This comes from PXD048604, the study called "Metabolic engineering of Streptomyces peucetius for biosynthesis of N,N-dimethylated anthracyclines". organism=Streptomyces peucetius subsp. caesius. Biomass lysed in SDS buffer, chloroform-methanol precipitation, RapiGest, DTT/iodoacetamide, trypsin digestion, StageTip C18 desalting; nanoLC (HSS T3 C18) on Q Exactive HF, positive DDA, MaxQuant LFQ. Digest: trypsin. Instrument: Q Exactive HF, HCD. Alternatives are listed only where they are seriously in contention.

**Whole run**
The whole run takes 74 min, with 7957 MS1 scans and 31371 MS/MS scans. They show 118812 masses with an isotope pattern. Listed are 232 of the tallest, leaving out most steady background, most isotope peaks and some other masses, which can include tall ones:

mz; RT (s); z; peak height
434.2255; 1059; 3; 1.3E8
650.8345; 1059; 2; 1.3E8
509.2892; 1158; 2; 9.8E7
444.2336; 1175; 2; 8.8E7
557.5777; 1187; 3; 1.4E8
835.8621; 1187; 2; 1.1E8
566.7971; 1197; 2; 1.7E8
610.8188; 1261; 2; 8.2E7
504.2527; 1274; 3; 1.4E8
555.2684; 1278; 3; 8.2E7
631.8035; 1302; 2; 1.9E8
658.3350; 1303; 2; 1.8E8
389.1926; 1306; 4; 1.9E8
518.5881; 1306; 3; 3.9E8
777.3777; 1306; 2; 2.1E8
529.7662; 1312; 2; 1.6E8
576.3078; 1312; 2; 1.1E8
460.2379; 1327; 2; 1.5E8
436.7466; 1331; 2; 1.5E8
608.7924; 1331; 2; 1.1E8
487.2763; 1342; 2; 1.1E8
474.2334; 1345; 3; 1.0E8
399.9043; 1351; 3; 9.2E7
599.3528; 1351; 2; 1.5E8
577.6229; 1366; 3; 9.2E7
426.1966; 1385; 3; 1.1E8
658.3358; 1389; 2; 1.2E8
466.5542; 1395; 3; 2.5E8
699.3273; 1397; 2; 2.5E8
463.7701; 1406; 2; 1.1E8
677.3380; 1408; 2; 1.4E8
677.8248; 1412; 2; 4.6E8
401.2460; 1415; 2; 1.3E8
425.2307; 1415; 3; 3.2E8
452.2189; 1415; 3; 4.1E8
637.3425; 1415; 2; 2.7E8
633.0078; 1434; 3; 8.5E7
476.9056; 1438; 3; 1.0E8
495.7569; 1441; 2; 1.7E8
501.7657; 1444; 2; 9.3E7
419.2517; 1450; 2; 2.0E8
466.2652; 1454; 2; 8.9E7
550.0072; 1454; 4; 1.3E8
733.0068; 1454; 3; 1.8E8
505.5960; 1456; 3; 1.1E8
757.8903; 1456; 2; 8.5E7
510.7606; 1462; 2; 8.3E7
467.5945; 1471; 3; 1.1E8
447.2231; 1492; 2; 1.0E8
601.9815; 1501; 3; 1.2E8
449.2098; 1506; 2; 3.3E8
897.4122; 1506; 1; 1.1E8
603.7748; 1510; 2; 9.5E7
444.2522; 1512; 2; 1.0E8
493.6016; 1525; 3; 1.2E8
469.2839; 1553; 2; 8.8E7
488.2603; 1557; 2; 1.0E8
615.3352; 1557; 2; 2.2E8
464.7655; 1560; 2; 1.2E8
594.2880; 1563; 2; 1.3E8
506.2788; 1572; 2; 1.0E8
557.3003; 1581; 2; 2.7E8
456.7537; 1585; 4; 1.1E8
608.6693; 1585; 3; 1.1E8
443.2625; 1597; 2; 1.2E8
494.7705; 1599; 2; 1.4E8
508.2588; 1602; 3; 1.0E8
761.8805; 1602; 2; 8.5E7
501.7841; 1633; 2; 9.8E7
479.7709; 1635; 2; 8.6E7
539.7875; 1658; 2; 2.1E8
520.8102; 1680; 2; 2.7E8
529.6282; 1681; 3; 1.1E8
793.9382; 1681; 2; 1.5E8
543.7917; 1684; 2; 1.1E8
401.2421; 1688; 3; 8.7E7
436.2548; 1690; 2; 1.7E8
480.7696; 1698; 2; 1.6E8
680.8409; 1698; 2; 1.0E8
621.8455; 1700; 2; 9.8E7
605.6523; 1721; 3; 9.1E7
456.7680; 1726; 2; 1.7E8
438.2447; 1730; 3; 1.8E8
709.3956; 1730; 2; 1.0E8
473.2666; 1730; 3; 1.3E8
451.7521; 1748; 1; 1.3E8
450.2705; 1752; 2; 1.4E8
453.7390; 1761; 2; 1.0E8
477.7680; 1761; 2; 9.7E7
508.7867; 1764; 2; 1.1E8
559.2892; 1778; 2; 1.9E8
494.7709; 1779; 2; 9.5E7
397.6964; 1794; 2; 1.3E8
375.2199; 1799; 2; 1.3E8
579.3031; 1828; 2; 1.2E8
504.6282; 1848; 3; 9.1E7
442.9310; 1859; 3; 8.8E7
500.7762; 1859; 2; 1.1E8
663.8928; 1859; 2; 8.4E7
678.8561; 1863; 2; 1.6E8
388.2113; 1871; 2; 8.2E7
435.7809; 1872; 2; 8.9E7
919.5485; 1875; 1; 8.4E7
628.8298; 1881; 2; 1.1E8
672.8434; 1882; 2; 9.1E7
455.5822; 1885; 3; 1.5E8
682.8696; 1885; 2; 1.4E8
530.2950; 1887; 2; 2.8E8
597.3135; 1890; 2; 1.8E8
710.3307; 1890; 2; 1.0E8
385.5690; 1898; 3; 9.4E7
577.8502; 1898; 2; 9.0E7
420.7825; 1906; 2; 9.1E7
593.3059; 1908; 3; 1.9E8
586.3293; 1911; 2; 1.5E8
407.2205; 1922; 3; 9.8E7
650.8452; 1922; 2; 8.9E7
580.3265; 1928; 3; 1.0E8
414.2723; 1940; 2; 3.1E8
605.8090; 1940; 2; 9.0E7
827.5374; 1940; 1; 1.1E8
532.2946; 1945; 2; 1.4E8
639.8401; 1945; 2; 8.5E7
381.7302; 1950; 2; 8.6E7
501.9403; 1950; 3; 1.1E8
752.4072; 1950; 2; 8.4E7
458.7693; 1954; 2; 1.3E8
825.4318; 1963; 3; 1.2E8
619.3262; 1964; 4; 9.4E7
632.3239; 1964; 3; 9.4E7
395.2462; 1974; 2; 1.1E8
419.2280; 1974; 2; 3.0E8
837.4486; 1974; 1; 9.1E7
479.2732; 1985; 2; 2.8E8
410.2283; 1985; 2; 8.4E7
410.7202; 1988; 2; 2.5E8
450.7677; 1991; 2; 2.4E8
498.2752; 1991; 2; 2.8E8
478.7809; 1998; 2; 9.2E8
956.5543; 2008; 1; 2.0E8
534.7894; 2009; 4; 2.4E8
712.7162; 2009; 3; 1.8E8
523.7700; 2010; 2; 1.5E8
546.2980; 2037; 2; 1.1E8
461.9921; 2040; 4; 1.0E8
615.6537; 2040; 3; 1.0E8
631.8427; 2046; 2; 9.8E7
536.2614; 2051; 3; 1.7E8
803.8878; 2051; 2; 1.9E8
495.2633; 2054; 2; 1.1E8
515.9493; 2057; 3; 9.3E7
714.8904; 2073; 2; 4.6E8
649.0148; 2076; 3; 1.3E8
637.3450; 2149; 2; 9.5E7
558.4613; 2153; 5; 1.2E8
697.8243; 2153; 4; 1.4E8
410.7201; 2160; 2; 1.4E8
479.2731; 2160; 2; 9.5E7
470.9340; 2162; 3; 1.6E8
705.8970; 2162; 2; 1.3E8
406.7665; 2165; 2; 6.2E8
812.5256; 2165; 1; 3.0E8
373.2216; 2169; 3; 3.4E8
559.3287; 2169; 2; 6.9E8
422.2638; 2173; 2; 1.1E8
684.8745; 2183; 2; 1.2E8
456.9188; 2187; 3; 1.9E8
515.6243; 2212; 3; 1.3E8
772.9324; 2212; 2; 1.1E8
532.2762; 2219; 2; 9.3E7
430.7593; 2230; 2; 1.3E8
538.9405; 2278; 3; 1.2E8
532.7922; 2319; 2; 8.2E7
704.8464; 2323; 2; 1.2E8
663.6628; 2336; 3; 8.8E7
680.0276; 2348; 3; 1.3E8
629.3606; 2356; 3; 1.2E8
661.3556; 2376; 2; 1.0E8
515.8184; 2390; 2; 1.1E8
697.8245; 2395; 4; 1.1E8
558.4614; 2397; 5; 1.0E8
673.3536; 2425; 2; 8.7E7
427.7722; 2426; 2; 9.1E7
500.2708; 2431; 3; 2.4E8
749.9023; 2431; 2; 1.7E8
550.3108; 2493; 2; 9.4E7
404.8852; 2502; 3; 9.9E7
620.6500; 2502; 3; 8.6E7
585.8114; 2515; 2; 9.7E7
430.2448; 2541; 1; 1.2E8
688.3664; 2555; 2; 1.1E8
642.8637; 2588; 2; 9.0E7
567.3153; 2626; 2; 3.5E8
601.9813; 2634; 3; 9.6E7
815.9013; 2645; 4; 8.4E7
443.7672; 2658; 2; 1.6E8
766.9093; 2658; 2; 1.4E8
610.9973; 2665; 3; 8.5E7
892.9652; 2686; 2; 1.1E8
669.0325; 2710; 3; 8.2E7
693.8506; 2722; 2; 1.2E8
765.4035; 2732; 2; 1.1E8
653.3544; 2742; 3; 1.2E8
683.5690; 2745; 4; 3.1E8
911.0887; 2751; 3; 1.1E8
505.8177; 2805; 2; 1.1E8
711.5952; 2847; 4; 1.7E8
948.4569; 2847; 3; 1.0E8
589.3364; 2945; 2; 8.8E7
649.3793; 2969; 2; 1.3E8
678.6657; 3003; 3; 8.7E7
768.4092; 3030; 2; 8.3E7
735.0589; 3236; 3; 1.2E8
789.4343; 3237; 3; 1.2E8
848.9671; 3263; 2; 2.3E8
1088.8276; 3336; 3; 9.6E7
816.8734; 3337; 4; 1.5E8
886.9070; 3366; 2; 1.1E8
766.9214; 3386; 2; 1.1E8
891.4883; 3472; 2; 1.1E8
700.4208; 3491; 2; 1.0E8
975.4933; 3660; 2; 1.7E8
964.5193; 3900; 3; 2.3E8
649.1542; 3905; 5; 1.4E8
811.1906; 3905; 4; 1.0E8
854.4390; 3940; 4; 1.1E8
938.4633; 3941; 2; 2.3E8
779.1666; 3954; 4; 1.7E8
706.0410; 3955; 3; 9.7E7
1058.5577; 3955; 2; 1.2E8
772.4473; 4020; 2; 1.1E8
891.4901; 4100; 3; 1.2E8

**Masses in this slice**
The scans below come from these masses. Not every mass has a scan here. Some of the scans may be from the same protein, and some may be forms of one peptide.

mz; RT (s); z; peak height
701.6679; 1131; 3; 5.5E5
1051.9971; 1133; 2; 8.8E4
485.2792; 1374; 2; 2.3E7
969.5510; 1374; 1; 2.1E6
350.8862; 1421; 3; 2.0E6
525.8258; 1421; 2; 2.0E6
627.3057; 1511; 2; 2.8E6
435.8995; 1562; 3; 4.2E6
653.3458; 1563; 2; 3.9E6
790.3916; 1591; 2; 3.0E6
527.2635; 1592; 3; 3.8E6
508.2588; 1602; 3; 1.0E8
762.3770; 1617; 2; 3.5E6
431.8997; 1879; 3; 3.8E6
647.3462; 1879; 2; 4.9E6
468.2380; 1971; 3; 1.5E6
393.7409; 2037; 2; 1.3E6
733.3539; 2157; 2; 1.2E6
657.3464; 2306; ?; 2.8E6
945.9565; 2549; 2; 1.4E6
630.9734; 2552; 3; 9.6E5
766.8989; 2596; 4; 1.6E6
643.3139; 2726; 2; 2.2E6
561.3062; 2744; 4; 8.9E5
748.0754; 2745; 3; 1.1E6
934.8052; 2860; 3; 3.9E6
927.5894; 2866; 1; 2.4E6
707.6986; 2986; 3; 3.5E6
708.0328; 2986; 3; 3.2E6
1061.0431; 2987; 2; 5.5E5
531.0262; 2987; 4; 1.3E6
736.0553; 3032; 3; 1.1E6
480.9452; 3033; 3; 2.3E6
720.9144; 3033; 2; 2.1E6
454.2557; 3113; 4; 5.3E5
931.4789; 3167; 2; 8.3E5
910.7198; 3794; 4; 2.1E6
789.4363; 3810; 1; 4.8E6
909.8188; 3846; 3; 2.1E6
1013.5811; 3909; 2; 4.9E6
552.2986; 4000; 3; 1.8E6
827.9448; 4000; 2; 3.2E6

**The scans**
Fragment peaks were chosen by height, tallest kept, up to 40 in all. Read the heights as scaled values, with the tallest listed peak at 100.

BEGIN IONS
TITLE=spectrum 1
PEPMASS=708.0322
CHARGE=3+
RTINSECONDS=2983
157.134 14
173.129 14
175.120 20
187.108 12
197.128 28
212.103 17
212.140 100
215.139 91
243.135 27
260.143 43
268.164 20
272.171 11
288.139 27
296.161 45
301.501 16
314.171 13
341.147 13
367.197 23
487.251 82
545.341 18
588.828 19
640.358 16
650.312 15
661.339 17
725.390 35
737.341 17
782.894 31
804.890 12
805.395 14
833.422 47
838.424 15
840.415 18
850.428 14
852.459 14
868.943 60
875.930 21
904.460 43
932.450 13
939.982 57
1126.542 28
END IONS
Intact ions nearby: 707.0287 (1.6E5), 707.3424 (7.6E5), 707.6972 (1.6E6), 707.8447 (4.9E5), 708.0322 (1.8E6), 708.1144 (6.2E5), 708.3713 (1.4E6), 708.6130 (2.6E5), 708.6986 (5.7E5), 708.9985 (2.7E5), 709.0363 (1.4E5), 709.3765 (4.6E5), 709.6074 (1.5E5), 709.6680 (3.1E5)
Peak annotations: 838.424 (y7) | 725.390 (y13++) | 782.894 (y14++) | 833.422 (y15++) | 868.943 (y16++) | 904.460 (y17++) | 939.982 (y18++) | 243.135 (b2) | 314.171 (b3) | 296.161 (b3-H2O) | 367.197 (b4-H2O) | 215.139 (a2)
Top hit: ELAAATDVAGLRDAMFRGEK via the M+1 peak (probable, 90%)

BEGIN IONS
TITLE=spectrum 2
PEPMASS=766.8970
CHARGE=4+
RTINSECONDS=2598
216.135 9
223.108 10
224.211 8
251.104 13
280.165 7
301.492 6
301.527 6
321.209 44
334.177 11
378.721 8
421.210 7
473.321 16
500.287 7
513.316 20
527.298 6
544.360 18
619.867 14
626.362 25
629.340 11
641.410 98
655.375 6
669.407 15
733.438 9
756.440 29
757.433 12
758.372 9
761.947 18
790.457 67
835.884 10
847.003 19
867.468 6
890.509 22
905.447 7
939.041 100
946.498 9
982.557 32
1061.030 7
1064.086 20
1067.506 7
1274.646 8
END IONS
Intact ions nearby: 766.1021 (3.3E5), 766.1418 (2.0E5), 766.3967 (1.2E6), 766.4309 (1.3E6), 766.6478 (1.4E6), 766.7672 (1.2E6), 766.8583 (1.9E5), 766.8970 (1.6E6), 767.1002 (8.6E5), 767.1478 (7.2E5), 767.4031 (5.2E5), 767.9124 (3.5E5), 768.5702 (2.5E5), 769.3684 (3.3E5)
Peak annotations: 473.321 (y4) | 544.360 (y5) | 641.410 (y6) | 321.209 (y6++) | 756.440 (y7) | 378.721 (y7++) | 500.287 (b6) | 629.340 (b7) | 758.372 (b8) | 905.447 (b9) | 1061.030 (b21++)
Top hit: AAASKAEEFTTGGFRPVIGDDSVDPAAVRK via the M+2 peak (probable, 90%)

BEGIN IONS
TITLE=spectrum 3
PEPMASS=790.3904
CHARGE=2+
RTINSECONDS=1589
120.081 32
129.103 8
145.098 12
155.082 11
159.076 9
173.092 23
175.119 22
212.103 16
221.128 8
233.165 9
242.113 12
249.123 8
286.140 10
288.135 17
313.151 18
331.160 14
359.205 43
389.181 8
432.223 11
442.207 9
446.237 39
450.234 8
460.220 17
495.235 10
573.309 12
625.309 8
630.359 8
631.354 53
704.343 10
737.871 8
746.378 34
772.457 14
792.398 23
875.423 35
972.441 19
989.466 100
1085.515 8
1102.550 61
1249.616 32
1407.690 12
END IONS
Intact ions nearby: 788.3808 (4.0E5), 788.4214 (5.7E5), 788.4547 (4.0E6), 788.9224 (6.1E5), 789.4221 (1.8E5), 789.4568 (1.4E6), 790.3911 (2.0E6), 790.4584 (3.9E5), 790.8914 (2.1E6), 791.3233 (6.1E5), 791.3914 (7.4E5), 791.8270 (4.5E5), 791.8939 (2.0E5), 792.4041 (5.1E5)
Peak annotations: 175.119 (y1) | 359.205 (y3) | 446.237 (y4) | 631.354 (y5) | 746.378 (y6) | 875.423 (y7) | 989.466 (y8) | 495.235 (y8++) | 1102.550 (y9) | 1249.616 (y10) | 625.309 (y10++) | 1407.690 (y12) | 704.343 (y12++) | 173.092 (b2) | 331.160 (b4) | 972.441 (y8-NH3) | 1085.515 (y9-NH3) | 155.082 (b2-H2O) | 212.103 (b3-H2O) | 313.151 (b4-H2O) | 460.220 (b5-H2O) | 573.309 (b6-H2O) | 145.098 (a2) | 159.076 (internal TG) | 221.128 (internal TF-CO) | 249.123 (internal TF) | 120.081 (F immonium)
Top hit: ATGTFLNEDK[Carbamidomethyl]SPSR (probable, 90%)

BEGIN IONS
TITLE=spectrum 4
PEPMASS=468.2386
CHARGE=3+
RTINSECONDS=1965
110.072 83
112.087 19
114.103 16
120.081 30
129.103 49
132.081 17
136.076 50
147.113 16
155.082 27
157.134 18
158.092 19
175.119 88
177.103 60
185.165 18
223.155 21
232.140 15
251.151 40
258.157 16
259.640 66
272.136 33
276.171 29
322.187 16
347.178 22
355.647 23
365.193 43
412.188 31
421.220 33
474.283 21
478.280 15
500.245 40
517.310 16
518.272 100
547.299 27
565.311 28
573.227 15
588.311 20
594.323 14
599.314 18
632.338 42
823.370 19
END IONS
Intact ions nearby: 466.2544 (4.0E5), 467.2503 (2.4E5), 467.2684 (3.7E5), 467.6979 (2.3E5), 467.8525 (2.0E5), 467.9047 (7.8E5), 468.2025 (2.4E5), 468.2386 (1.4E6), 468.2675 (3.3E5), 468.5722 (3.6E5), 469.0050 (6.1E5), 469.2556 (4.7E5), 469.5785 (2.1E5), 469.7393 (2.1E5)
Peak annotations: no assignments
Top hit: unidentified

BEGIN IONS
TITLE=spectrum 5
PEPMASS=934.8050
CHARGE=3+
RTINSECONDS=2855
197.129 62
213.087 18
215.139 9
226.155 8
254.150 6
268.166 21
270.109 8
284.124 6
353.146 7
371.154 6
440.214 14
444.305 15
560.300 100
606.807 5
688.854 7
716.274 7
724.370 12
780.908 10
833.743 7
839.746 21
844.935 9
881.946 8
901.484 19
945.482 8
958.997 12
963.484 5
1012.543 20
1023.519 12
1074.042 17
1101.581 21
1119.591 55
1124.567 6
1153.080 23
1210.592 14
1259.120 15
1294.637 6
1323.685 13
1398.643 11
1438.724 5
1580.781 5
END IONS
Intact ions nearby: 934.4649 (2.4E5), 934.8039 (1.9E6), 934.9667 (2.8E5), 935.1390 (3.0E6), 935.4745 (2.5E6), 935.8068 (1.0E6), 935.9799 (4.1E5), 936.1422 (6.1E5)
Peak annotations: 444.305 (y3) | 1119.591 (y9) | 560.300 (y9++) | 688.854 (y12++) | 724.370 (y13++) | 780.908 (y14++) | 844.935 (y15++) | 901.484 (y16++) | 958.997 (y17++) | 1023.519 (y18++) | 1074.042 (y19++) | 1124.567 (y20++) | 1153.080 (y21++) | 1210.592 (y22++) | 1259.120 (y23++) | 839.746 (y23+++) | 1294.637 (y24++) | 215.139 (b2) | 1101.581 (y9-H2O) | 197.129 (b2-H2O) | 268.166 (b3-H2O) | 213.087 (internal PD) | 270.109 (internal PDG) | 284.124 (internal APD) | 371.154 (internal PDGT)
Top hit: ITAPDGTTEDLQLAAADPTYAQDLRR (secure, 99%)

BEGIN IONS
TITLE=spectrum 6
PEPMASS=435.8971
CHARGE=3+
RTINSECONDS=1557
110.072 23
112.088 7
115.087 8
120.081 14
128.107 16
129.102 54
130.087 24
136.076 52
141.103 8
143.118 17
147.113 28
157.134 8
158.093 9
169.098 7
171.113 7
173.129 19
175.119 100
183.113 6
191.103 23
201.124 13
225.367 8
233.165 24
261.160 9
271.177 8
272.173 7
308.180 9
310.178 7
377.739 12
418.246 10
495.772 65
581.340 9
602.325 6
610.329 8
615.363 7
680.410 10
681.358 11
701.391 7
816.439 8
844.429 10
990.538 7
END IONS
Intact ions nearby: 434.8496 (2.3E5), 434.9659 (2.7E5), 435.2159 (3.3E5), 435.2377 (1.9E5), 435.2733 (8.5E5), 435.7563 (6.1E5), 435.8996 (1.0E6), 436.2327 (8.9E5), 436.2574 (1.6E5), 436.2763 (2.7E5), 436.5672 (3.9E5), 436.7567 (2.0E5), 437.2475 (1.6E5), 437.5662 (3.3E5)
Peak annotations: 147.113 (y1) | 310.178 (y2) | 990.538 (y9) | 495.772 (y9++) | 201.124 (b2) | 129.102 (y1-H2O) | 130.087 (y1-NH3) | 183.113 (b2-H2O) | 173.129 (a2) | 610.329 (internal PAGRVE) | 112.088 (R-NH3 immonium) | 136.076 (Y immonium)
Top hit: VTDPAGRVEAYK (probable, 90%)

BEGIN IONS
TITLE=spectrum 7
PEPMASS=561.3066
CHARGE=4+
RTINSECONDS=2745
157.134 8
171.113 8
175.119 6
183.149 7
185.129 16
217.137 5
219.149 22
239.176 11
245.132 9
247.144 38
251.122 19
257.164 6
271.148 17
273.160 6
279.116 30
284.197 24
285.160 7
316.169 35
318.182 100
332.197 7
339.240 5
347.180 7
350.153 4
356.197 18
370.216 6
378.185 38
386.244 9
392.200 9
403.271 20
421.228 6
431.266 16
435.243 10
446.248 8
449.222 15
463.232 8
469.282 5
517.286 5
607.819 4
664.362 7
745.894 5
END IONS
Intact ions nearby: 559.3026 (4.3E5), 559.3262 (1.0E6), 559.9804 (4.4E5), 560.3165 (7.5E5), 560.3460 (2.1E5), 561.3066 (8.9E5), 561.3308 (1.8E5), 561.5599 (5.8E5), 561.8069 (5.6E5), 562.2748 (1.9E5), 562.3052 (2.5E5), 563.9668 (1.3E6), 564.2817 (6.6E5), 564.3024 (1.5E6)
Peak annotations: 175.119 (y1) | 607.819 (y10++) | 664.362 (y11++) | 745.894 (y12++)
Top hit: IIHSSTLYLNRPMVELAER (uncertain, 60%)
Protein: alanine--glyoxylate transaminase (OGH68_30780, A0ABY6IHV4), if the peptide is right

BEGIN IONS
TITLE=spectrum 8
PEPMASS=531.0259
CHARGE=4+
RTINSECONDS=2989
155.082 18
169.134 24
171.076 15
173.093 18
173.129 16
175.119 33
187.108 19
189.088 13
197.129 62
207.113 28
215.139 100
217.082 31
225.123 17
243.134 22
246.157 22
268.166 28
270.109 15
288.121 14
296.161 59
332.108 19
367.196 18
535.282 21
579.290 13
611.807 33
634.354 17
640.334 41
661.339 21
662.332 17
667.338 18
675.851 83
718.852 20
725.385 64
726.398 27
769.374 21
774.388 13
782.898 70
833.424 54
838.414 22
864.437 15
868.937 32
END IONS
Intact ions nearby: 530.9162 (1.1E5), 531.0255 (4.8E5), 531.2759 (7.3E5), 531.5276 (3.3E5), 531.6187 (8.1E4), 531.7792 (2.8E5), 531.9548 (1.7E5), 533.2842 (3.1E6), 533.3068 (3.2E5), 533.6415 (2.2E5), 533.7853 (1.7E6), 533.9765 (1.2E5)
Peak annotations: 640.334 (y11++) | 675.851 (y12++) | 725.385 (y13++) | 782.898 (y14++) | 833.424 (y15++) | 868.937 (y16++) | 243.134 (b2) | 667.338 (y12-NH3++) | 774.388 (y14-NH3++) | 225.123 (b2-H2O) | 296.161 (b3-H2O) | 367.196 (b4-H2O) | 215.139 (a2) | 155.082 (internal AT-H2O) | 173.093 (internal AT) | 189.088 (internal TD-CO) | 217.082 (internal TD) | 270.109 (internal ATD-H2O) | 288.121 (internal ATD)
Top hit: ELAAATDVAGLRDAMFRGEK (probable, 90%)

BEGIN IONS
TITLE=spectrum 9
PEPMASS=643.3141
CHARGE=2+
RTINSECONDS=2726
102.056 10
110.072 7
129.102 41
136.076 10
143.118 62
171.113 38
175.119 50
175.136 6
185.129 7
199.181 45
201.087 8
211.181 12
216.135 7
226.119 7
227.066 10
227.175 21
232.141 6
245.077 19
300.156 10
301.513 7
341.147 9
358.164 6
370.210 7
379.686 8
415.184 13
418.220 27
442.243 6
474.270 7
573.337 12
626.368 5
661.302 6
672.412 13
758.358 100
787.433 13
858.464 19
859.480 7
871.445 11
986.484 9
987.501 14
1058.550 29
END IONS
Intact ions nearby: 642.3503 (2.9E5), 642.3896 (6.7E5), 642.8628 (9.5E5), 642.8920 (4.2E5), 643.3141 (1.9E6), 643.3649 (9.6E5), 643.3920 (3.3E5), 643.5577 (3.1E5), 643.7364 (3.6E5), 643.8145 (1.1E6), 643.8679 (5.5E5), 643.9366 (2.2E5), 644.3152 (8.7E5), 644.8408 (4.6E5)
Peak annotations: 175.119 (y1) | 232.141 (y2) | 418.220 (y3) | 661.302 (y5) | 758.358 (y6) | 379.686 (y6++) | 871.445 (y7) | 171.113 (b2) | 300.156 (b3) | 415.184 (b4) | 143.118 (a2) | 226.119 (internal PQ) | 227.066 (internal ED-H2O) | 245.077 (internal ED) | 341.147 (internal PQD) | 358.164 (internal LED) | 102.056 (E immonium)
Top hit: GLEDIPQDWGR (secure, 99%)
Protein: Riboflavin biosynthesis protein (OGH68_26995, A0ABY6ICL0)
Probably mixed in: LLAEADVVIADR/2 at m/z 642.86, with 227.175 (b2) | 474.270 (y4) | 573.337 (y5) | 787.433 (y7) | 858.464 (y8) | 1058.550 (y10)

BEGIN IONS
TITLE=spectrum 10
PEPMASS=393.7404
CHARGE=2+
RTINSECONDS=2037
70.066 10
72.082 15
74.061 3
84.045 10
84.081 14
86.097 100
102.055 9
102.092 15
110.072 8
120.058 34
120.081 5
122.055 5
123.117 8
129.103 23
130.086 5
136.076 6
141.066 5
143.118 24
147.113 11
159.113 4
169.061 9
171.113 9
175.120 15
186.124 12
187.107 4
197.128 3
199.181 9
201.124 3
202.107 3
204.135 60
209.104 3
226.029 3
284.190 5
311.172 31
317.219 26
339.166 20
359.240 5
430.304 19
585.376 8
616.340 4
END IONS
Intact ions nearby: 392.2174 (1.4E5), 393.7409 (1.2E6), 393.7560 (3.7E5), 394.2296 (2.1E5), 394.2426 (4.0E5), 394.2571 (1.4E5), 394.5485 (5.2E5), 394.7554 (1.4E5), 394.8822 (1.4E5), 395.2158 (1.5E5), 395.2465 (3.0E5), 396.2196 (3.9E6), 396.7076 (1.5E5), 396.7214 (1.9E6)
Peak annotations: 147.113 (y1) | 204.135 (y2) | 317.219 (y3) | 430.304 (y4) | 129.103 (y1-H2O) | 130.086 (y1-NH3) | 186.124 (y2-H2O) | 187.107 (y2-NH3) | 169.061 (b2-H2O) | 339.166 (b4-H2O) | 102.055 (a1) | 143.118 (internal GL-CO) | 171.113 (internal GL) | 84.045 (E-H2O immonium) | 84.081 (K-NH3 immonium) | 86.097 (L/I immonium)
Top hit: EGGLLIGK (secure, 99%)
Protein: alanine--glyoxylate transaminase (OGH68_30780, A0ABY6IHV4)

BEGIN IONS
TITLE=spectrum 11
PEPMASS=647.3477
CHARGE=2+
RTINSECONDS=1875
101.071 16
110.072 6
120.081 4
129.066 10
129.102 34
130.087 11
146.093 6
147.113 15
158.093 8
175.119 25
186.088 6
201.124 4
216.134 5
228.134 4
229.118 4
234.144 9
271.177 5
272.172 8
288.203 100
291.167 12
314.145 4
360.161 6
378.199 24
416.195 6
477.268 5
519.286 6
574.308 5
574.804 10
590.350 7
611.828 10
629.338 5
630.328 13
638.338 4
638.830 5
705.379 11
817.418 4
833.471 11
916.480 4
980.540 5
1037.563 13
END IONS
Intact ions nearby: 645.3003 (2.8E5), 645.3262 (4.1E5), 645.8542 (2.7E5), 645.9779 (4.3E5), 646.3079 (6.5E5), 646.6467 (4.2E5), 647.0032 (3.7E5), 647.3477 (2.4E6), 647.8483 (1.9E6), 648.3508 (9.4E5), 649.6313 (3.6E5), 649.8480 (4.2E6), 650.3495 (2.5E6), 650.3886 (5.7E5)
Peak annotations: 147.113 (y1) | 234.144 (y2) | 291.167 (y3) | 378.199 (y4) | 477.268 (y5) | 590.350 (y6) | 705.379 (y7) | 833.471 (y8) | 980.540 (y9) | 1037.563 (y10) | 519.286 (y10++) | 611.828 (y12++) | 129.066 (b2) | 314.145 (b4) | 817.418 (b8) | 916.480 (b9) | 129.102 (y1-H2O) | 130.087 (y1-NH3) | 216.134 (y2-H2O) | 574.308 (y11-H2O++) | 574.804 (y11-NH3++) | 101.071 (a2) | 638.338 (parent-H2O++) | 638.830 (parent-NH3++) | 158.093 (internal GQ-CO) | 186.088 (internal GQ) | 201.124 (internal DL-CO) | 229.118 (internal DL) | 120.081 (F immonium)
Top hit: AGQGFKDLVSGSK (secure, 99%)
Protein: HU family DNA-binding protein (OGH68_26335, A0ABY6ICN1)

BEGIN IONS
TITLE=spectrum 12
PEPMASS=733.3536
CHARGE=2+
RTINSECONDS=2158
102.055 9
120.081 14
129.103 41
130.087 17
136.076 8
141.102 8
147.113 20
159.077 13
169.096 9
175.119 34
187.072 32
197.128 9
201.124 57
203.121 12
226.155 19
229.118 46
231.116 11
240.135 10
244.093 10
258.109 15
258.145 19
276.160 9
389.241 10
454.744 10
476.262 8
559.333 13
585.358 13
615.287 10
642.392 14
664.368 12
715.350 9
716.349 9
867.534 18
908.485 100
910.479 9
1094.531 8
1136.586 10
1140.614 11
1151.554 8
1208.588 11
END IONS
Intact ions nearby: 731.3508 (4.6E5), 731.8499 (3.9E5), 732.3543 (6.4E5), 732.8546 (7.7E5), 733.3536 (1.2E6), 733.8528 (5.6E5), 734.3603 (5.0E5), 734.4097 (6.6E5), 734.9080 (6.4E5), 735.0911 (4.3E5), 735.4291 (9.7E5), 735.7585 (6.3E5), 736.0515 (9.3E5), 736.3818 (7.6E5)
Peak annotations: 175.119 (y1) | 664.368 (y6) | 908.485 (y8) | 454.744 (y8++) | 1094.531 (y10) | 1151.554 (y11) | 1208.588 (y12) | 187.072 (b2) | 258.109 (b3) | 159.077 (a2) | 244.093 (internal GGE) | 102.055 (E immonium) | 120.081 (F immonium)
Top hit: GEAGGGEPFSSTLTR (secure, 99%)
Protein: Riboflavin biosynthesis protein (OGH68_26995, A0ABY6ICL0)

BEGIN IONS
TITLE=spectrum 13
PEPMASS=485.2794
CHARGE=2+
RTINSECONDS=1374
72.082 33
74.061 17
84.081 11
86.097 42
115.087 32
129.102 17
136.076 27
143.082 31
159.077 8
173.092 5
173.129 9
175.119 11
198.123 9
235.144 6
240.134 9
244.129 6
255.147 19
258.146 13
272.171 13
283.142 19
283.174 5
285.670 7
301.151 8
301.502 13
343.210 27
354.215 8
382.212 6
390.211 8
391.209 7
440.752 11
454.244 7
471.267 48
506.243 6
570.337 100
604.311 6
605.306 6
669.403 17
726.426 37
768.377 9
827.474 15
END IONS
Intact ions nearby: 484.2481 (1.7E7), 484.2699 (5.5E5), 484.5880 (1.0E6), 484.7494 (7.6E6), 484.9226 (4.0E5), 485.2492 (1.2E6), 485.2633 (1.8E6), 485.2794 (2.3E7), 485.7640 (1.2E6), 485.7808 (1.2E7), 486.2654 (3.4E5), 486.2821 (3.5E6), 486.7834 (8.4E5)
Peak annotations: 175.119 (y1) | 272.171 (y2) | 343.210 (y3) | 471.267 (y4) | 570.337 (y5) | 285.670 (y5++) | 669.403 (y6) | 726.426 (y7) | 827.474 (y8) | 143.082 (b2) | 244.129 (b3) | 301.151 (b4) | 255.147 (y2-NH3) | 454.244 (y4-NH3) | 440.752 (y9-H2O++) | 283.142 (b4-H2O) | 382.212 (b5-H2O) | 115.087 (a2) | 159.077 (internal TG) | 173.092 (internal AT) | 240.134 (internal TGV-H2O) | 258.146 (internal TGV) | 72.082 (V immonium) | 74.061 (T immonium)
Top hit: AATGVVQAPR (secure, 99%)

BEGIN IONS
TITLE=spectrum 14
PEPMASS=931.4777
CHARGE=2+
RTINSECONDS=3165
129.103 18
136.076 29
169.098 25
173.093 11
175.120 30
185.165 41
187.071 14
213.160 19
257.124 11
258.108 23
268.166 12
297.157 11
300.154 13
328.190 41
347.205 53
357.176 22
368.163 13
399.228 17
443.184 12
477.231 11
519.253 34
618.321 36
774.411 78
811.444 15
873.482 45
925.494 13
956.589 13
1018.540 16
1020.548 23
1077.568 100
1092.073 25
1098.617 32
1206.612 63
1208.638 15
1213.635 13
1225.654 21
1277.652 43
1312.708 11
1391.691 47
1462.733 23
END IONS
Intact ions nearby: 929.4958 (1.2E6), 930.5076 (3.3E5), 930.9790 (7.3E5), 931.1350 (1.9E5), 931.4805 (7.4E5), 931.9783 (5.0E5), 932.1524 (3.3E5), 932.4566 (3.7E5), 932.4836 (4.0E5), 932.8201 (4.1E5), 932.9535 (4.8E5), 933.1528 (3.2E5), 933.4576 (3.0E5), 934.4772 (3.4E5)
Peak annotations: 175.120 (y1) | 347.205 (y3) | 519.253 (y5) | 618.321 (y6) | 774.411 (y8) | 873.482 (y9) | 1020.548 (y10) | 1077.568 (y11) | 1206.612 (y12) | 1277.652 (y13) | 1391.691 (y14) | 1462.733 (y15) | 213.160 (b2) | 328.190 (b3) | 399.228 (b4) | 185.165 (a2) | 173.093 (internal AT) | 187.071 (internal DA) | 257.124 (internal AAN) | 258.108 (internal DAA) | 300.154 (internal IDA)
Top hit: VIDAANAEGFVGVVGDATR via the M+1 peak (secure, 99%)

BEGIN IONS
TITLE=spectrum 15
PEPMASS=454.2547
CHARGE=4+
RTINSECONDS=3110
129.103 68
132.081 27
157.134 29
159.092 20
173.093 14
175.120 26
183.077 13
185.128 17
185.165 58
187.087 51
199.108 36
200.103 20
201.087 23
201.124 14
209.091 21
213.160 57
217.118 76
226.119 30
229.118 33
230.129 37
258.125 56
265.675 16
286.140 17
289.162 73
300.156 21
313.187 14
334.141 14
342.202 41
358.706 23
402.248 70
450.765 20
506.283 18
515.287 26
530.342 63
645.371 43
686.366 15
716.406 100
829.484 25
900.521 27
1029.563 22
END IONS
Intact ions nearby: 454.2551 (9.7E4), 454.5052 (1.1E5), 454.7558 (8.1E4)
Peak annotations: 175.120 (y1) | 289.162 (y3) | 402.248 (y4) | 530.342 (y5) | 265.675 (y5++) | 645.371 (y6) | 716.406 (y7) | 358.706 (y7++) | 829.484 (y8) | 900.521 (y9) | 450.765 (y9++) | 1029.563 (y10) | 515.287 (y10++) | 686.366 (b6) | 506.283 (y10-H2O++) | 157.134 (internal AI-CO) | 173.093 (internal EA-CO) | 183.077 (internal EA-H2O) | 185.128 (internal AI) | 185.165 (internal LV-CO) | 200.103 (internal AQ) | 201.087 (internal EA) | 201.124 (internal VE-CO) | 213.160 (internal LV) | 229.118 (internal VE) | 300.156 (internal VEA) | 313.187 (internal AQL) | 342.202 (internal LVE)
Top hit: MNKAQLVEAIADKLGGR (secure, 99%)
Protein: HU family DNA-binding protein (OGH68_26335, A0ABY6ICN1)

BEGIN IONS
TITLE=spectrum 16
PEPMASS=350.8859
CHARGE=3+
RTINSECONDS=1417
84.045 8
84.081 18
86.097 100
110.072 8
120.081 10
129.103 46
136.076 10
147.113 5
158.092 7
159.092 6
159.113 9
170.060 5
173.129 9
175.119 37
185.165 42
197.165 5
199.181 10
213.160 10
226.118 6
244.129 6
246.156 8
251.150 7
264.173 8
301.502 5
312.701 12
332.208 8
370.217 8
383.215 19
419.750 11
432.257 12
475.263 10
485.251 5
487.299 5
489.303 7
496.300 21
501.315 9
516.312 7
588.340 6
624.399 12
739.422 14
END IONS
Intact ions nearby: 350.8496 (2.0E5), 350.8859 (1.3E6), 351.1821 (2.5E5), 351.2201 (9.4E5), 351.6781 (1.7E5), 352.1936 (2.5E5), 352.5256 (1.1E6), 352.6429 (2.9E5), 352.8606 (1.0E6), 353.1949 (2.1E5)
Peak annotations: 175.119 (y1) | 246.156 (y2) | 383.215 (y3) | 496.300 (y4) | 624.399 (y5) | 312.701 (y5++) | 739.422 (y6) | 370.217 (y6++) | 419.750 (y7++) | 213.160 (b2) | 158.092 (y1-NH3) | 185.165 (a2) | 244.129 (internal DK) | 251.150 (internal LH) | 84.081 (K-NH3 immonium) | 86.097 (L/I immonium) | 110.072 (H immonium)
Top hit: VLVDKLHAR (secure, 99%)
Protein: Riboflavin biosynthesis protein (OGH68_26995, A0ABY6ICL0)

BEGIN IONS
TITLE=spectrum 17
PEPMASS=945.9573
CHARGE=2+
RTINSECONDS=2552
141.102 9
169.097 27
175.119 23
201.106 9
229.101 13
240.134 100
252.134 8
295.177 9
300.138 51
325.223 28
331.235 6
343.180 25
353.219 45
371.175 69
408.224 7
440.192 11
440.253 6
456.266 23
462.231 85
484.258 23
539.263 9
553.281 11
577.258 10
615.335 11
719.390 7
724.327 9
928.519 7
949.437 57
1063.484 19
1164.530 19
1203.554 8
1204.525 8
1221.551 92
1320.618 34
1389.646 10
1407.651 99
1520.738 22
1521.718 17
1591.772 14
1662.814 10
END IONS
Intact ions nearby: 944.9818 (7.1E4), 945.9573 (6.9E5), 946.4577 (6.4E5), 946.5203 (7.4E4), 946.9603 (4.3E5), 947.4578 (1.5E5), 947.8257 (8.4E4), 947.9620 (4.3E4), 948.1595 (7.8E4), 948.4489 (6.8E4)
Peak annotations: 175.119 (y1) | 462.231 (y4) | 577.258 (y5) | 724.327 (y6) | 949.437 (y8) | 1063.484 (y9) | 1164.530 (y10) | 1221.551 (y11) | 1320.618 (y12) | 1407.651 (y13) | 1520.738 (y14) | 1591.772 (y15) | 1662.814 (y16) | 229.101 (b2) | 300.138 (b3) | 371.175 (b4) | 484.258 (b5) | 1204.525 (y11-NH3) | 1389.646 (y13-H2O) | 553.281 (b6-H2O) | 201.106 (a2) | 343.180 (a4) | 456.266 (a5) | 141.102 (internal PA-CO) | 169.097 (internal PA) | 240.134 (internal PAA) | 353.219 (internal PAAI) | 440.253 (internal PAAIS)
Top hit: MPAAISVGTNPQFDGTER (secure, 99%)
Protein: Riboflavin biosynthesis protein (OGH68_26995, A0ABY6ICL0)

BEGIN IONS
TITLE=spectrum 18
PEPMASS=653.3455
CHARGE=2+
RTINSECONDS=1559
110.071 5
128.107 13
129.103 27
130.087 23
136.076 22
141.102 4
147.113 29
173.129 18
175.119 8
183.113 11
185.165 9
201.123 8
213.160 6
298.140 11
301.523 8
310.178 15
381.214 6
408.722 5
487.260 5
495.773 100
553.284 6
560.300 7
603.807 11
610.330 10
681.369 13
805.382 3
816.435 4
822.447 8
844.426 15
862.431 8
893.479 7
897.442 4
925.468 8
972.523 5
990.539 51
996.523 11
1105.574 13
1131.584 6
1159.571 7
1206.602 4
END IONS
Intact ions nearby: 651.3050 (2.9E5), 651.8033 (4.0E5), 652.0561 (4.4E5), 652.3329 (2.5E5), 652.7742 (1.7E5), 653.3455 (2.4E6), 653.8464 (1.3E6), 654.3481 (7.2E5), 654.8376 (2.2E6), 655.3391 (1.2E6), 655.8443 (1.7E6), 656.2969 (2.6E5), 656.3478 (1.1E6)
The same neutral mass as scan 6, at another charge and at about the same time. Shared peaks include scan 6's b2, y1, y2, y9 and y9++.
Peak annotations: 147.113 (y1) | 310.178 (y2) | 381.214 (y3) | 822.447 (y7) | 893.479 (y8) | 990.539 (y9) | 495.773 (y9++) | 1105.574 (y10) | 553.284 (y10++) | 1206.602 (y11) | 603.807 (y11++) | 201.123 (b2) | 925.468 (b9) | 996.523 (b10) | 1159.571 (b11) | 129.103 (y1-H2O) | 130.087 (y1-NH3) | 972.523 (y9-H2O) | 487.260 (y9-NH3++) | 183.113 (b2-H2O) | 298.140 (b3-H2O) | 173.129 (a2) | 1131.584 (a11) | 610.330 (internal PAGRVE) | 136.076 (Y immonium)
Top hit: VTDPAGRVEAYK (secure, 99%)

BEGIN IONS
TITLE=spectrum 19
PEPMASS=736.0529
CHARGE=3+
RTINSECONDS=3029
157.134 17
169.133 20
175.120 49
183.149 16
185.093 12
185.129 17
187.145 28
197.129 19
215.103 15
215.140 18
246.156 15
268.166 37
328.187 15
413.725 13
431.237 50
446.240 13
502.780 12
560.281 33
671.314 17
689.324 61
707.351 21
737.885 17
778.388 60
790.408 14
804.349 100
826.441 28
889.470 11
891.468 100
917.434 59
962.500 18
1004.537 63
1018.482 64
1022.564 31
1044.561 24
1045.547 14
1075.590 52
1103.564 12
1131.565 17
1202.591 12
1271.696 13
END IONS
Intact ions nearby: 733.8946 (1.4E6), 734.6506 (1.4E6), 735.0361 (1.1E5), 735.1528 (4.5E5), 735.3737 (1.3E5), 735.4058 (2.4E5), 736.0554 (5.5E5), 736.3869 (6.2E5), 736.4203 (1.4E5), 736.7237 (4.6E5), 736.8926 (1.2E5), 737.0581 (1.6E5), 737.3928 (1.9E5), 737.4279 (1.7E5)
Peak annotations: 175.120 (y1) | 246.156 (y2) | 431.237 (y4) | 560.281 (y5) | 689.324 (y6) | 804.349 (y7) | 917.434 (y8) | 1018.482 (y9) | 1131.565 (y10) | 1202.591 (y11) | 185.129 (b2) | 707.351 (b7) | 778.388 (b8) | 891.468 (b9) | 446.240 (b9++) | 502.780 (b10++) | 1075.590 (b11) | 671.314 (y6-H2O) | 157.134 (a2) | 187.145 (internal LT-CO) | 197.129 (internal LT-H2O) | 215.140 (internal LT)
Top hit: LAQEHGAALIALTIDEEGQAR (secure, 99%)

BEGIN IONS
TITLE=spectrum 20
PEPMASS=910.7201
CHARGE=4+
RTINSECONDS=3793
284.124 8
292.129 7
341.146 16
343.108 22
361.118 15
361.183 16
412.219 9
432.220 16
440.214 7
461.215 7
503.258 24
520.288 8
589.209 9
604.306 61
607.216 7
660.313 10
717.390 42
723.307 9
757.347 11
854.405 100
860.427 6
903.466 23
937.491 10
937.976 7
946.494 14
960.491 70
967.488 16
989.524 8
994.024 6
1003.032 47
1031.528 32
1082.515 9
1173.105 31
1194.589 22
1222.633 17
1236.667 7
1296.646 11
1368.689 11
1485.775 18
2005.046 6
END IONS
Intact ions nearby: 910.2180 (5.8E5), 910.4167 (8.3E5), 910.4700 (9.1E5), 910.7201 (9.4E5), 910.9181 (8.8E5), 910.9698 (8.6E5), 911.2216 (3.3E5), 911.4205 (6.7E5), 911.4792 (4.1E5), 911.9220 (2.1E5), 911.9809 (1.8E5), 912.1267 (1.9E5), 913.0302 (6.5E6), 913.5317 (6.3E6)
Peak annotations: 361.183 (y3) | 432.220 (y4) | 503.258 (y5) | 604.306 (y6) | 717.390 (y7) | 903.466 (y8) | 960.491 (y9) | 1031.528 (y10) | 1194.589 (y11) | 1485.775 (b14) | 946.494 (b18++) | 2005.046 (b19) | 1003.032 (b19++) | 1173.105 (b23++) | 1222.633 (b24++) | 937.491 (b18-H2O++) | 937.976 (b18-NH3++) | 994.024 (b19-H2O++) | 284.124 (internal PAD) | 292.129 (internal YAG) | 341.146 (internal PADG) | 440.214 (internal PADGV) | 520.288 (internal PHTAI)
Top hit: GRELGFPTANVETLPHTAIPADGVYAGWLTAAGER via the M+2 peak (probable, 90%)
Protein: Riboflavin biosynthesis protein (OGH68_26995, A0ABY6ICL0)

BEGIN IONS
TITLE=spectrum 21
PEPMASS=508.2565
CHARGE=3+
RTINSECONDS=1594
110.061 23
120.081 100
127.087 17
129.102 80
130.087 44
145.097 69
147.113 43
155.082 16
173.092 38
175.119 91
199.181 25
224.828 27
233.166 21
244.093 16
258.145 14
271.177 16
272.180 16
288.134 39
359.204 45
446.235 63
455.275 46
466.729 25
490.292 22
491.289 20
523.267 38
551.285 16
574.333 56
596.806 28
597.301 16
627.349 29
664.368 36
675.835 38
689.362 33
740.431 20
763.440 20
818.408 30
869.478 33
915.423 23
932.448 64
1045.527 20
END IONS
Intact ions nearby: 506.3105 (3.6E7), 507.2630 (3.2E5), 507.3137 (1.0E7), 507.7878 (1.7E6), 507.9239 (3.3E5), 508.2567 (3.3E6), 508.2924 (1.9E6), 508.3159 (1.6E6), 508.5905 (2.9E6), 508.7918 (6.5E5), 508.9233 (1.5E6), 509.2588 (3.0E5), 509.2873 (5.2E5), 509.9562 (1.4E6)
Relative to scan 3, this peptide measures about 57.02 Da lighter. The peaks in common include scan 3's b2, y1, y3 and y4. Moved by the same mass, divided by the ion's charge: scan 3's y5 to 574.333, y6 to 689.362, y7 to 818.408, y8 to 932.448, y8++ to 466.729.
Peak annotations: 175.119 (y1) | 359.204 (y3) | 446.235 (y4) | 574.333 (y5) | 689.362 (y6) | 818.408 (y7) | 932.448 (y8) | 466.729 (y8++) | 1045.527 (y9) | 523.267 (y9++) | 596.806 (y10++) | 675.835 (y12++) | 173.092 (b2) | 915.423 (y8-NH3) | 155.082 (b2-H2O) | 145.097 (a2) | 244.093 (internal NE) | 120.081 (F immonium)
Top hit: ATGTFLNEDKSPSR (secure, 99%)

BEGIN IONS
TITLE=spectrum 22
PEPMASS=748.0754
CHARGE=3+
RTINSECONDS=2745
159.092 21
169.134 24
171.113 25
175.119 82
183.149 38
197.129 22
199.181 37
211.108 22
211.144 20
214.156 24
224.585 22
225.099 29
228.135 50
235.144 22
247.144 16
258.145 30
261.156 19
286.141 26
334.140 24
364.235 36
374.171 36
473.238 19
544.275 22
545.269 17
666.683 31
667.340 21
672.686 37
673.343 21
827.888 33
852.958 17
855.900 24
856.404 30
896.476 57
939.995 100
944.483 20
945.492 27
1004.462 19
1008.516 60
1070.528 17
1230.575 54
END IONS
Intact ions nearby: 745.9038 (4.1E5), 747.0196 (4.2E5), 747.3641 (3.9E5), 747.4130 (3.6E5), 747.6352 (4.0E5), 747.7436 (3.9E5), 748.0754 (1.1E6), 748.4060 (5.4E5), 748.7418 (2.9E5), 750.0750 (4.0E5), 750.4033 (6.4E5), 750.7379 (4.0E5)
Peak annotations: 175.119 (y1) | 944.483 (y8) | 852.958 (y14++) | 896.476 (y15++) | 939.995 (y16++) | 1008.516 (y17++) | 672.686 (y17+++) | 364.235 (b3) | 199.181 (a2)
Top hit: IIHSSTLYLNRPMVELAER (probable, 90%)
Protein: alanine--glyoxylate transaminase (OGH68_30780, A0ABY6IHV4)

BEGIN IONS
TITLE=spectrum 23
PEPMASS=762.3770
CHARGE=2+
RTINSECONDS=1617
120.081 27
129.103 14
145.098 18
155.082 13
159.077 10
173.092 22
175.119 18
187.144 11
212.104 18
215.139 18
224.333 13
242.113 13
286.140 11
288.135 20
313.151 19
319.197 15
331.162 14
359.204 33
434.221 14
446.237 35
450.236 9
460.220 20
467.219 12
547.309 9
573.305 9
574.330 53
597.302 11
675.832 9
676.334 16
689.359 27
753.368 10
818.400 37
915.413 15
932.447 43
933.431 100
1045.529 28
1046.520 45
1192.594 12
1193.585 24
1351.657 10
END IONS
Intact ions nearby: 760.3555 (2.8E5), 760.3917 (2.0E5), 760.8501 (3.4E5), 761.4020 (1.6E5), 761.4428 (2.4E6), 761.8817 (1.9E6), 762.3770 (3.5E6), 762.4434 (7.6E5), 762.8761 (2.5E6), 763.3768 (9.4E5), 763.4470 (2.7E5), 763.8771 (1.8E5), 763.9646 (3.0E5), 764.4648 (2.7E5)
Against scan 21, the neutral mass is about 0.99 Da heavier. Recurring here: that scan's b2, y1, y3, y4, y5, y6 and y7. Shifted by that mass, divided by the ion's charge: that scan's y8 to 933.431, y8++ to 467.219, y9 to 1046.520, y10++ to 597.302, y12++ to 676.334.
Peak annotations: 175.119 (y1) | 359.204 (y3) | 446.237 (y4) | 574.330 (y5) | 689.359 (y6) | 818.400 (y7) | 933.431 (y8) | 467.219 (y8++) | 1046.520 (y9) | 1193.585 (y10) | 597.302 (y10++) | 1351.657 (y12) | 676.334 (y12++) | 173.092 (b2) | 331.162 (b4) | 915.413 (y8-H2O) | 155.082 (b2-H2O) | 212.104 (b3-H2O) | 313.151 (b4-H2O) | 460.220 (b5-H2O) | 573.305 (b6-H2O) | 145.098 (a2) | 753.368 (parent-H2O++) | 159.077 (internal TG) | 120.081 (F immonium)
Top hit: ATGTFLN[Deamidated]EDKSPSR (probable, 90%)

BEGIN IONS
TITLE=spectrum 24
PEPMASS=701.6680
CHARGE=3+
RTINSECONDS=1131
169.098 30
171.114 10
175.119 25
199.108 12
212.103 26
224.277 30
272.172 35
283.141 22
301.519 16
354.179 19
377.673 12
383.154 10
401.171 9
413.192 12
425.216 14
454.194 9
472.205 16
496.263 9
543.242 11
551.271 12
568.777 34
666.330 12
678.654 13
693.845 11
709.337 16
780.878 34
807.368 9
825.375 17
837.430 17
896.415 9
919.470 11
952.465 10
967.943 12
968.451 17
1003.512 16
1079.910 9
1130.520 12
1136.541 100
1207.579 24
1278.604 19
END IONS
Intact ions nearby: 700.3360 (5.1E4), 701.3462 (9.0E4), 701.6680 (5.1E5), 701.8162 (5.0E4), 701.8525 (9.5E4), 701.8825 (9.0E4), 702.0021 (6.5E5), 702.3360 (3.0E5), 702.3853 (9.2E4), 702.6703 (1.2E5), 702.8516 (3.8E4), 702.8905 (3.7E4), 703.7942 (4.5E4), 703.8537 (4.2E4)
Peak annotations: 551.271 (y5) | 709.337 (y7) | 837.430 (y8) | 952.465 (y9) | 1136.541 (y11) | 568.777 (y11++) | 1207.579 (y12) | 1278.604 (y13) | 780.878 (y16++) | 967.943 (y20++) | 169.098 (b2) | 472.205 (b5) | 543.242 (b6) | 825.375 (b9) | 896.415 (b10) | 666.330 (y14-H2O++) | 454.194 (b5-H2O) | 807.368 (b9-H2O) | 171.114 (internal PT-CO) | 199.108 (internal PT) | 212.103 (internal PN) | 283.141 (internal APN) | 354.179 (internal APNA) | 401.171 (internal PTSD) | 425.216 (internal PNAAA) | 968.451 (y20++ isotope)
Top hit: APTSDAPNAAAPSDKGTTSTDK (probable, 90%)

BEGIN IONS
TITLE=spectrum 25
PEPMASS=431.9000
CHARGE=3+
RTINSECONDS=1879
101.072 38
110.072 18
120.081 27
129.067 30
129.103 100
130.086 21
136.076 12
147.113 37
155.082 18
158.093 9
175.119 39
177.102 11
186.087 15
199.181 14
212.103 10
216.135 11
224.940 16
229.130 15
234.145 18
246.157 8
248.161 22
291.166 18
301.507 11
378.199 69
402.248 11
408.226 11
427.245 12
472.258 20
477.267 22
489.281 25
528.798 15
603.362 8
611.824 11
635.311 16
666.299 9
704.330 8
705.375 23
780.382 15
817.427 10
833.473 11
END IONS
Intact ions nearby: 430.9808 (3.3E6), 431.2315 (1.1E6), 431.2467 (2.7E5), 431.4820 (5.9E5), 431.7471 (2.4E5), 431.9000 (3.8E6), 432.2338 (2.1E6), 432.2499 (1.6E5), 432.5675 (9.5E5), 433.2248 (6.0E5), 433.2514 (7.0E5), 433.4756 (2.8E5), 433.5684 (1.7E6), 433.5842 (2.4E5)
Same neutral mass as scan 11, at another charge and at about the same time. Shared peaks include that scan's y1, y2, y3, y4, y5, y7, y8 and y12++.
Peak annotations: 147.113 (y1) | 234.145 (y2) | 291.166 (y3) | 378.199 (y4) | 477.267 (y5) | 705.375 (y7) | 833.473 (y8) | 611.824 (y12++) | 129.067 (b2) | 704.330 (b7) | 817.427 (b8) | 129.103 (y1-H2O) | 130.086 (y1-NH3) | 216.135 (y2-H2O) | 101.072 (a2) | 229.130 (a3) | 158.093 (internal GQ-CO) | 186.087 (internal GQ) | 120.081 (F immonium)
Top hit: AGQGFKDLVSGSK (secure, 99%)
Protein: HU family DNA-binding protein (OGH68_26335, A0ABY6ICN1)

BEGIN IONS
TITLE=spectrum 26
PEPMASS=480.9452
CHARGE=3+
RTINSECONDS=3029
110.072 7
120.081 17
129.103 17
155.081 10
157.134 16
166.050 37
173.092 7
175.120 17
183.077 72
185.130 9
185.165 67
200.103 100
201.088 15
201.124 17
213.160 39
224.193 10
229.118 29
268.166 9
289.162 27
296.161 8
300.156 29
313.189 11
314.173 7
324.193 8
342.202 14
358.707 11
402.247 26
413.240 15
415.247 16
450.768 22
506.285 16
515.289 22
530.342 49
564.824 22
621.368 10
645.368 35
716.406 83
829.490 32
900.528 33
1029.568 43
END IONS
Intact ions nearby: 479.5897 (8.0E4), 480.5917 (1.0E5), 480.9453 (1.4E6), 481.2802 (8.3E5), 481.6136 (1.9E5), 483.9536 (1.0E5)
Compared with scan 15, the neutral mass is about 373.18 Da lighter. The peaks in common include that scan's y6, y7, y7++, y8, y9, y9++, y10 and y10++. Shifted by that mass: scan 15's b6 to 313.189 (b3 here).
Peak annotations: 175.120 (y1) | 289.162 (y3) | 402.247 (y4) | 530.342 (y5) | 645.368 (y6) | 716.406 (y7) | 358.707 (y7++) | 829.490 (y8) | 415.247 (y8++) | 900.528 (y9) | 450.768 (y9++) | 1029.568 (y10) | 515.289 (y10++) | 564.824 (y11++) | 621.368 (y12++) | 200.103 (b2) | 313.189 (b3) | 506.285 (y10-H2O++) | 183.077 (b2-NH3) | 296.161 (b3-NH3) | 157.134 (internal AI-CO) | 173.092 (internal EA-CO) | 185.130 (internal AI) | 185.165 (internal LV-CO) | 201.088 (internal EA) | 201.124 (internal VE-CO) | 213.160 (internal LV) | 229.118 (internal VE) | 300.156 (internal VEA) | 314.173 (internal EAI) | 324.193 (internal LVE-H2O) | 342.202 (internal LVE) | 413.240 (internal LVEA)
Top hit: AQLVEAIADKLGGR (secure, 99%)
Protein: HU family DNA-binding protein (OGH68_26335, A0ABY6ICN1)

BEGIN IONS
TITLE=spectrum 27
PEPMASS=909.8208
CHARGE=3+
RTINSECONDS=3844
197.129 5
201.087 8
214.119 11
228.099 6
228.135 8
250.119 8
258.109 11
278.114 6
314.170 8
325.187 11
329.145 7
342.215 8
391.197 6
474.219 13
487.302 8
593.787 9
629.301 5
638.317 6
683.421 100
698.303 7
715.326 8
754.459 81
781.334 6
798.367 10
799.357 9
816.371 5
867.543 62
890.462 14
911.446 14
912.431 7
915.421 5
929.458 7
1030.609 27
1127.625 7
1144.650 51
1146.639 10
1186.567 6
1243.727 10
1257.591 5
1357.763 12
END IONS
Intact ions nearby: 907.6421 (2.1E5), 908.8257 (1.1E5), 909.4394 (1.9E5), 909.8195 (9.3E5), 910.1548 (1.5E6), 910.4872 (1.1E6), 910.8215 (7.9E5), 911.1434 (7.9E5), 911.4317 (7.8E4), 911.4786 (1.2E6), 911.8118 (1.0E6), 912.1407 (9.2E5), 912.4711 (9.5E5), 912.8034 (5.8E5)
Peak annotations: 487.302 (y4) | 683.421 (y6) | 342.215 (y6++) | 754.459 (y7) | 867.543 (y8) | 1030.609 (y9) | 1144.650 (y10) | 1243.727 (y11) | 1357.763 (y12) | 314.170 (b3) | 715.326 (b7) | 816.371 (b8) | 929.458 (b9) | 1186.567 (b11) | 1257.591 (b12) | 1127.625 (y10-NH3) | 698.303 (b7-NH3) | 798.367 (b8-H2O) | 799.357 (b8-NH3) | 911.446 (b9-H2O) | 912.431 (b9-NH3) | 197.129 (internal PV) | 201.087 (internal AE) | 214.119 (internal NV) | 228.135 (internal LN) | 250.119 (internal NY-CO) | 258.109 (internal QE) | 278.114 (internal NY) | 325.187 (internal PVQ) | 329.145 (internal QEA) | 391.197 (internal NYL)
Top hit: LAETDNATIQEALNVNYLAPVQIAR (secure, 99%)

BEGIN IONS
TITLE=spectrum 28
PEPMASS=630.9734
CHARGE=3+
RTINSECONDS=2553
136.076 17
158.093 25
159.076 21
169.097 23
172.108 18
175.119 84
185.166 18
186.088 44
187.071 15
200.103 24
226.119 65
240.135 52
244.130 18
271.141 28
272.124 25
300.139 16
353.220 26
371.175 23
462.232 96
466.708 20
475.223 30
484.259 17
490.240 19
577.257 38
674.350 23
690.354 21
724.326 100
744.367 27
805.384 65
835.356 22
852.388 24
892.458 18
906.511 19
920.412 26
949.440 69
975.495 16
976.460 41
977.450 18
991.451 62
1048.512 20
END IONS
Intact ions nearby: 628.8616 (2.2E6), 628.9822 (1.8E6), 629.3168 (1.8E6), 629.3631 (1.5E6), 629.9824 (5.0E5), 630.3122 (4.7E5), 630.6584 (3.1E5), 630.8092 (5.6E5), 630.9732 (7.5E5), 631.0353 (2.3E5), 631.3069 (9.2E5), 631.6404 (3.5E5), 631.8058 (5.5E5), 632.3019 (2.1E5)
The same neutral mass as scan 17, at another charge and at about the same time. Recurring here: that scan's b3, b4, b5, y1, y4, y5, y6 and y8.
Peak annotations: 175.119 (y1) | 462.232 (y4) | 577.257 (y5) | 724.326 (y6) | 852.388 (y7) | 949.440 (y8) | 475.223 (y8++) | 300.139 (b3) | 371.175 (b4) | 484.259 (b5) | 158.093 (y1-NH3) | 835.356 (y7-NH3) | 466.708 (y8-NH3++) | 159.076 (internal GT) | 169.097 (internal PA) | 226.119 (internal PQ) | 240.135 (internal PAA) | 244.130 (internal SVG) | 353.220 (internal PAAI)
Top hit: MPAAISVGTNPQFDGTER (secure, 99%)
Protein: Riboflavin biosynthesis protein (OGH68_26995, A0ABY6ICL0)

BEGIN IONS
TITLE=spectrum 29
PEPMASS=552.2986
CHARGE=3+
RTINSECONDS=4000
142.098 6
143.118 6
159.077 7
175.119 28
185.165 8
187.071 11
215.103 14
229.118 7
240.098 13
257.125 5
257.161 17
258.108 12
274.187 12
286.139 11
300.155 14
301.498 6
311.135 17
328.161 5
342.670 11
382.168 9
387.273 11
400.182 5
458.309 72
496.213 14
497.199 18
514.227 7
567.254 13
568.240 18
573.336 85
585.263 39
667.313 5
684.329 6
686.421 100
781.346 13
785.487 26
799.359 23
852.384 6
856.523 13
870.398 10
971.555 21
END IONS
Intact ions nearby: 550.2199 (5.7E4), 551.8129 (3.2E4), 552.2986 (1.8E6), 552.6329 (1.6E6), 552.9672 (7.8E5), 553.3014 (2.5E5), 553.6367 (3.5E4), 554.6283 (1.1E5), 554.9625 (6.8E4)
Peak annotations: 175.119 (y1) | 274.187 (y2) | 387.273 (y3) | 458.309 (y4) | 573.336 (y5) | 686.421 (y6) | 785.487 (y7) | 856.523 (y8) | 971.555 (y9) | 257.125 (b2) | 328.161 (b3) | 514.227 (b5) | 585.263 (b6) | 684.329 (b7) | 799.359 (b8) | 870.398 (b9) | 257.161 (y2-NH3) | 240.098 (b2-NH3) | 311.135 (b3-NH3) | 496.213 (b5-H2O) | 497.199 (b5-NH3) | 567.254 (b6-H2O) | 568.240 (b6-NH3) | 781.346 (b8-H2O) | 852.384 (b9-H2O) | 159.077 (internal AD-CO) | 187.071 (internal AD) | 215.103 (internal VD) | 229.118 (internal LD) | 258.108 (internal AAD) | 286.139 (internal DAV) | 300.155 (internal LDA)
Top hit: QQAADAVDAVLDAIVR (secure, 99%)
Protein: HU family DNA-binding protein (OGH68_26335, A0ABY6ICN1)

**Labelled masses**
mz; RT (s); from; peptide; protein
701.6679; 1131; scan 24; APTSDAPNAAAPSDKGTTSTDK; -
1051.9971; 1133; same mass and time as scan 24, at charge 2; APTSDAPNAAAPSDKGTTSTDK; -
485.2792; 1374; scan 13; AATGVVQAPR; -
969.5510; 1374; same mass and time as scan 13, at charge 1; AATGVVQAPR; -
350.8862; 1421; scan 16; VLVDKLHAR; Riboflavin biosynthesis protein (A0ABY6ICL0)
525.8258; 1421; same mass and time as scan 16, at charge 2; VLVDKLHAR; Riboflavin biosynthesis protein (A0ABY6ICL0)
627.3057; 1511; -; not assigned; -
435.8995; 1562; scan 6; VTDPAGRVEAYK; -
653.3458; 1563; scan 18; VTDPAGRVEAYK; -
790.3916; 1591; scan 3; ATGTFLNEDK[Carbamidomethyl]SPSR; -
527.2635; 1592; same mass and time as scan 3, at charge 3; ATGTFLNEDK[Carbamidomethyl]SPSR; -
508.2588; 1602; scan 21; ATGTFLNEDKSPSR; -
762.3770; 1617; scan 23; ATGTFLN[Deamidated]EDKSPSR; -
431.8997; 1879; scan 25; AGQGFKDLVSGSK; HU family DNA-binding protein (A0ABY6ICN1)
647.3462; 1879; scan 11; AGQGFKDLVSGSK; HU family DNA-binding protein (A0ABY6ICN1)
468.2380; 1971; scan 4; not assigned; -
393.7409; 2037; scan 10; EGGLLIGK; alanine--glyoxylate transaminase (A0ABY6IHV4)
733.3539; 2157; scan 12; GEAGGGEPFSSTLTR; Riboflavin biosynthesis protein (A0ABY6ICL0)
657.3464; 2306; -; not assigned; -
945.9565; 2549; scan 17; MPAAISVGTNPQFDGTER; Riboflavin biosynthesis protein (A0ABY6ICL0)
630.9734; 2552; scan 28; MPAAISVGTNPQFDGTER; Riboflavin biosynthesis protein (A0ABY6ICL0)
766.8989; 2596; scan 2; AAASKAEEFTTGGFRPVIGDDSVDPAAVRK via the M+2 peak; -
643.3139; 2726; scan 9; GLEDIPQDWGR; Riboflavin biosynthesis protein (A0ABY6ICL0)
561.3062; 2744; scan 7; IIHSSTLYLNRPMVELAER (uncertain); alanine--glyoxylate transaminase (A0ABY6IHV4), if the peptide is right
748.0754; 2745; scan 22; IIHSSTLYLNRPMVELAER; alanine--glyoxylate transaminase (A0ABY6IHV4)
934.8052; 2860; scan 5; ITAPDGTTEDLQLAAADPTYAQDLRR; -
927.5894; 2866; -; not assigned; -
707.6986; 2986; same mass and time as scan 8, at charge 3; ELAAATDVAGLRDAMFRGEK; -
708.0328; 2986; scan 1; ELAAATDVAGLRDAMFRGEK via the M+1 peak; -
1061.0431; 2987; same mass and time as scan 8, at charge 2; ELAAATDVAGLRDAMFRGEK; -
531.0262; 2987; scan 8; ELAAATDVAGLRDAMFRGEK; -
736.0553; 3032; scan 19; LAQEHGAALIALTIDEEGQAR; -
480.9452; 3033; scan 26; AQLVEAIADKLGGR; HU family DNA-binding protein (A0ABY6ICN1)
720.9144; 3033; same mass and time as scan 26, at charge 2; AQLVEAIADKLGGR; HU family DNA-binding protein (A0ABY6ICN1)
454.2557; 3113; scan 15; MNKAQLVEAIADKLGGR; HU family DNA-binding protein (A0ABY6ICN1)
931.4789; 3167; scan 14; VIDAANAEGFVGVVGDATR via the M+1 peak; -
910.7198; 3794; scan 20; GRELGFPTANVETLPHTAIPADGVYAGWLTAAGER via the M+2 peak; Riboflavin biosynthesis protein (A0ABY6ICL0)
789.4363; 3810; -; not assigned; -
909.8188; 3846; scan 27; LAETDNATIQEALNVNYLAPVQIAR; -
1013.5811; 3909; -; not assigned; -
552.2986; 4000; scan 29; QQAADAVDAVLDAIVR; HU family DNA-binding protein (A0ABY6ICN1)
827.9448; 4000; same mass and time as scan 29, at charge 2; QQAADAVDAVLDAIVR; HU family DNA-binding protein (A0ABY6ICN1)

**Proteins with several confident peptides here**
- Scans 9, 12, 16, 17, 20 and 28: 5 peptides of Riboflavin biosynthesis protein (OGH68_26995, A0ABY6ICL0). These scans cover residues 6-16, 110-118, 159-173 and 205-257 of its 318 residues.
- Scans 10 and 22: 2 peptides of alanine--glyoxylate transaminase (OGH68_30780, A0ABY6IHV4). These scans cover residues 72-90 and 383-390 of its 426 residues. Scan 7 may belong here too.
- Scans 11, 15, 25, 26 and 29: 4 peptides of HU family DNA-binding protein (OGH68_26335, A0ABY6ICN1). These scans cover residues 1-33 and 80-92 of its 216 residues.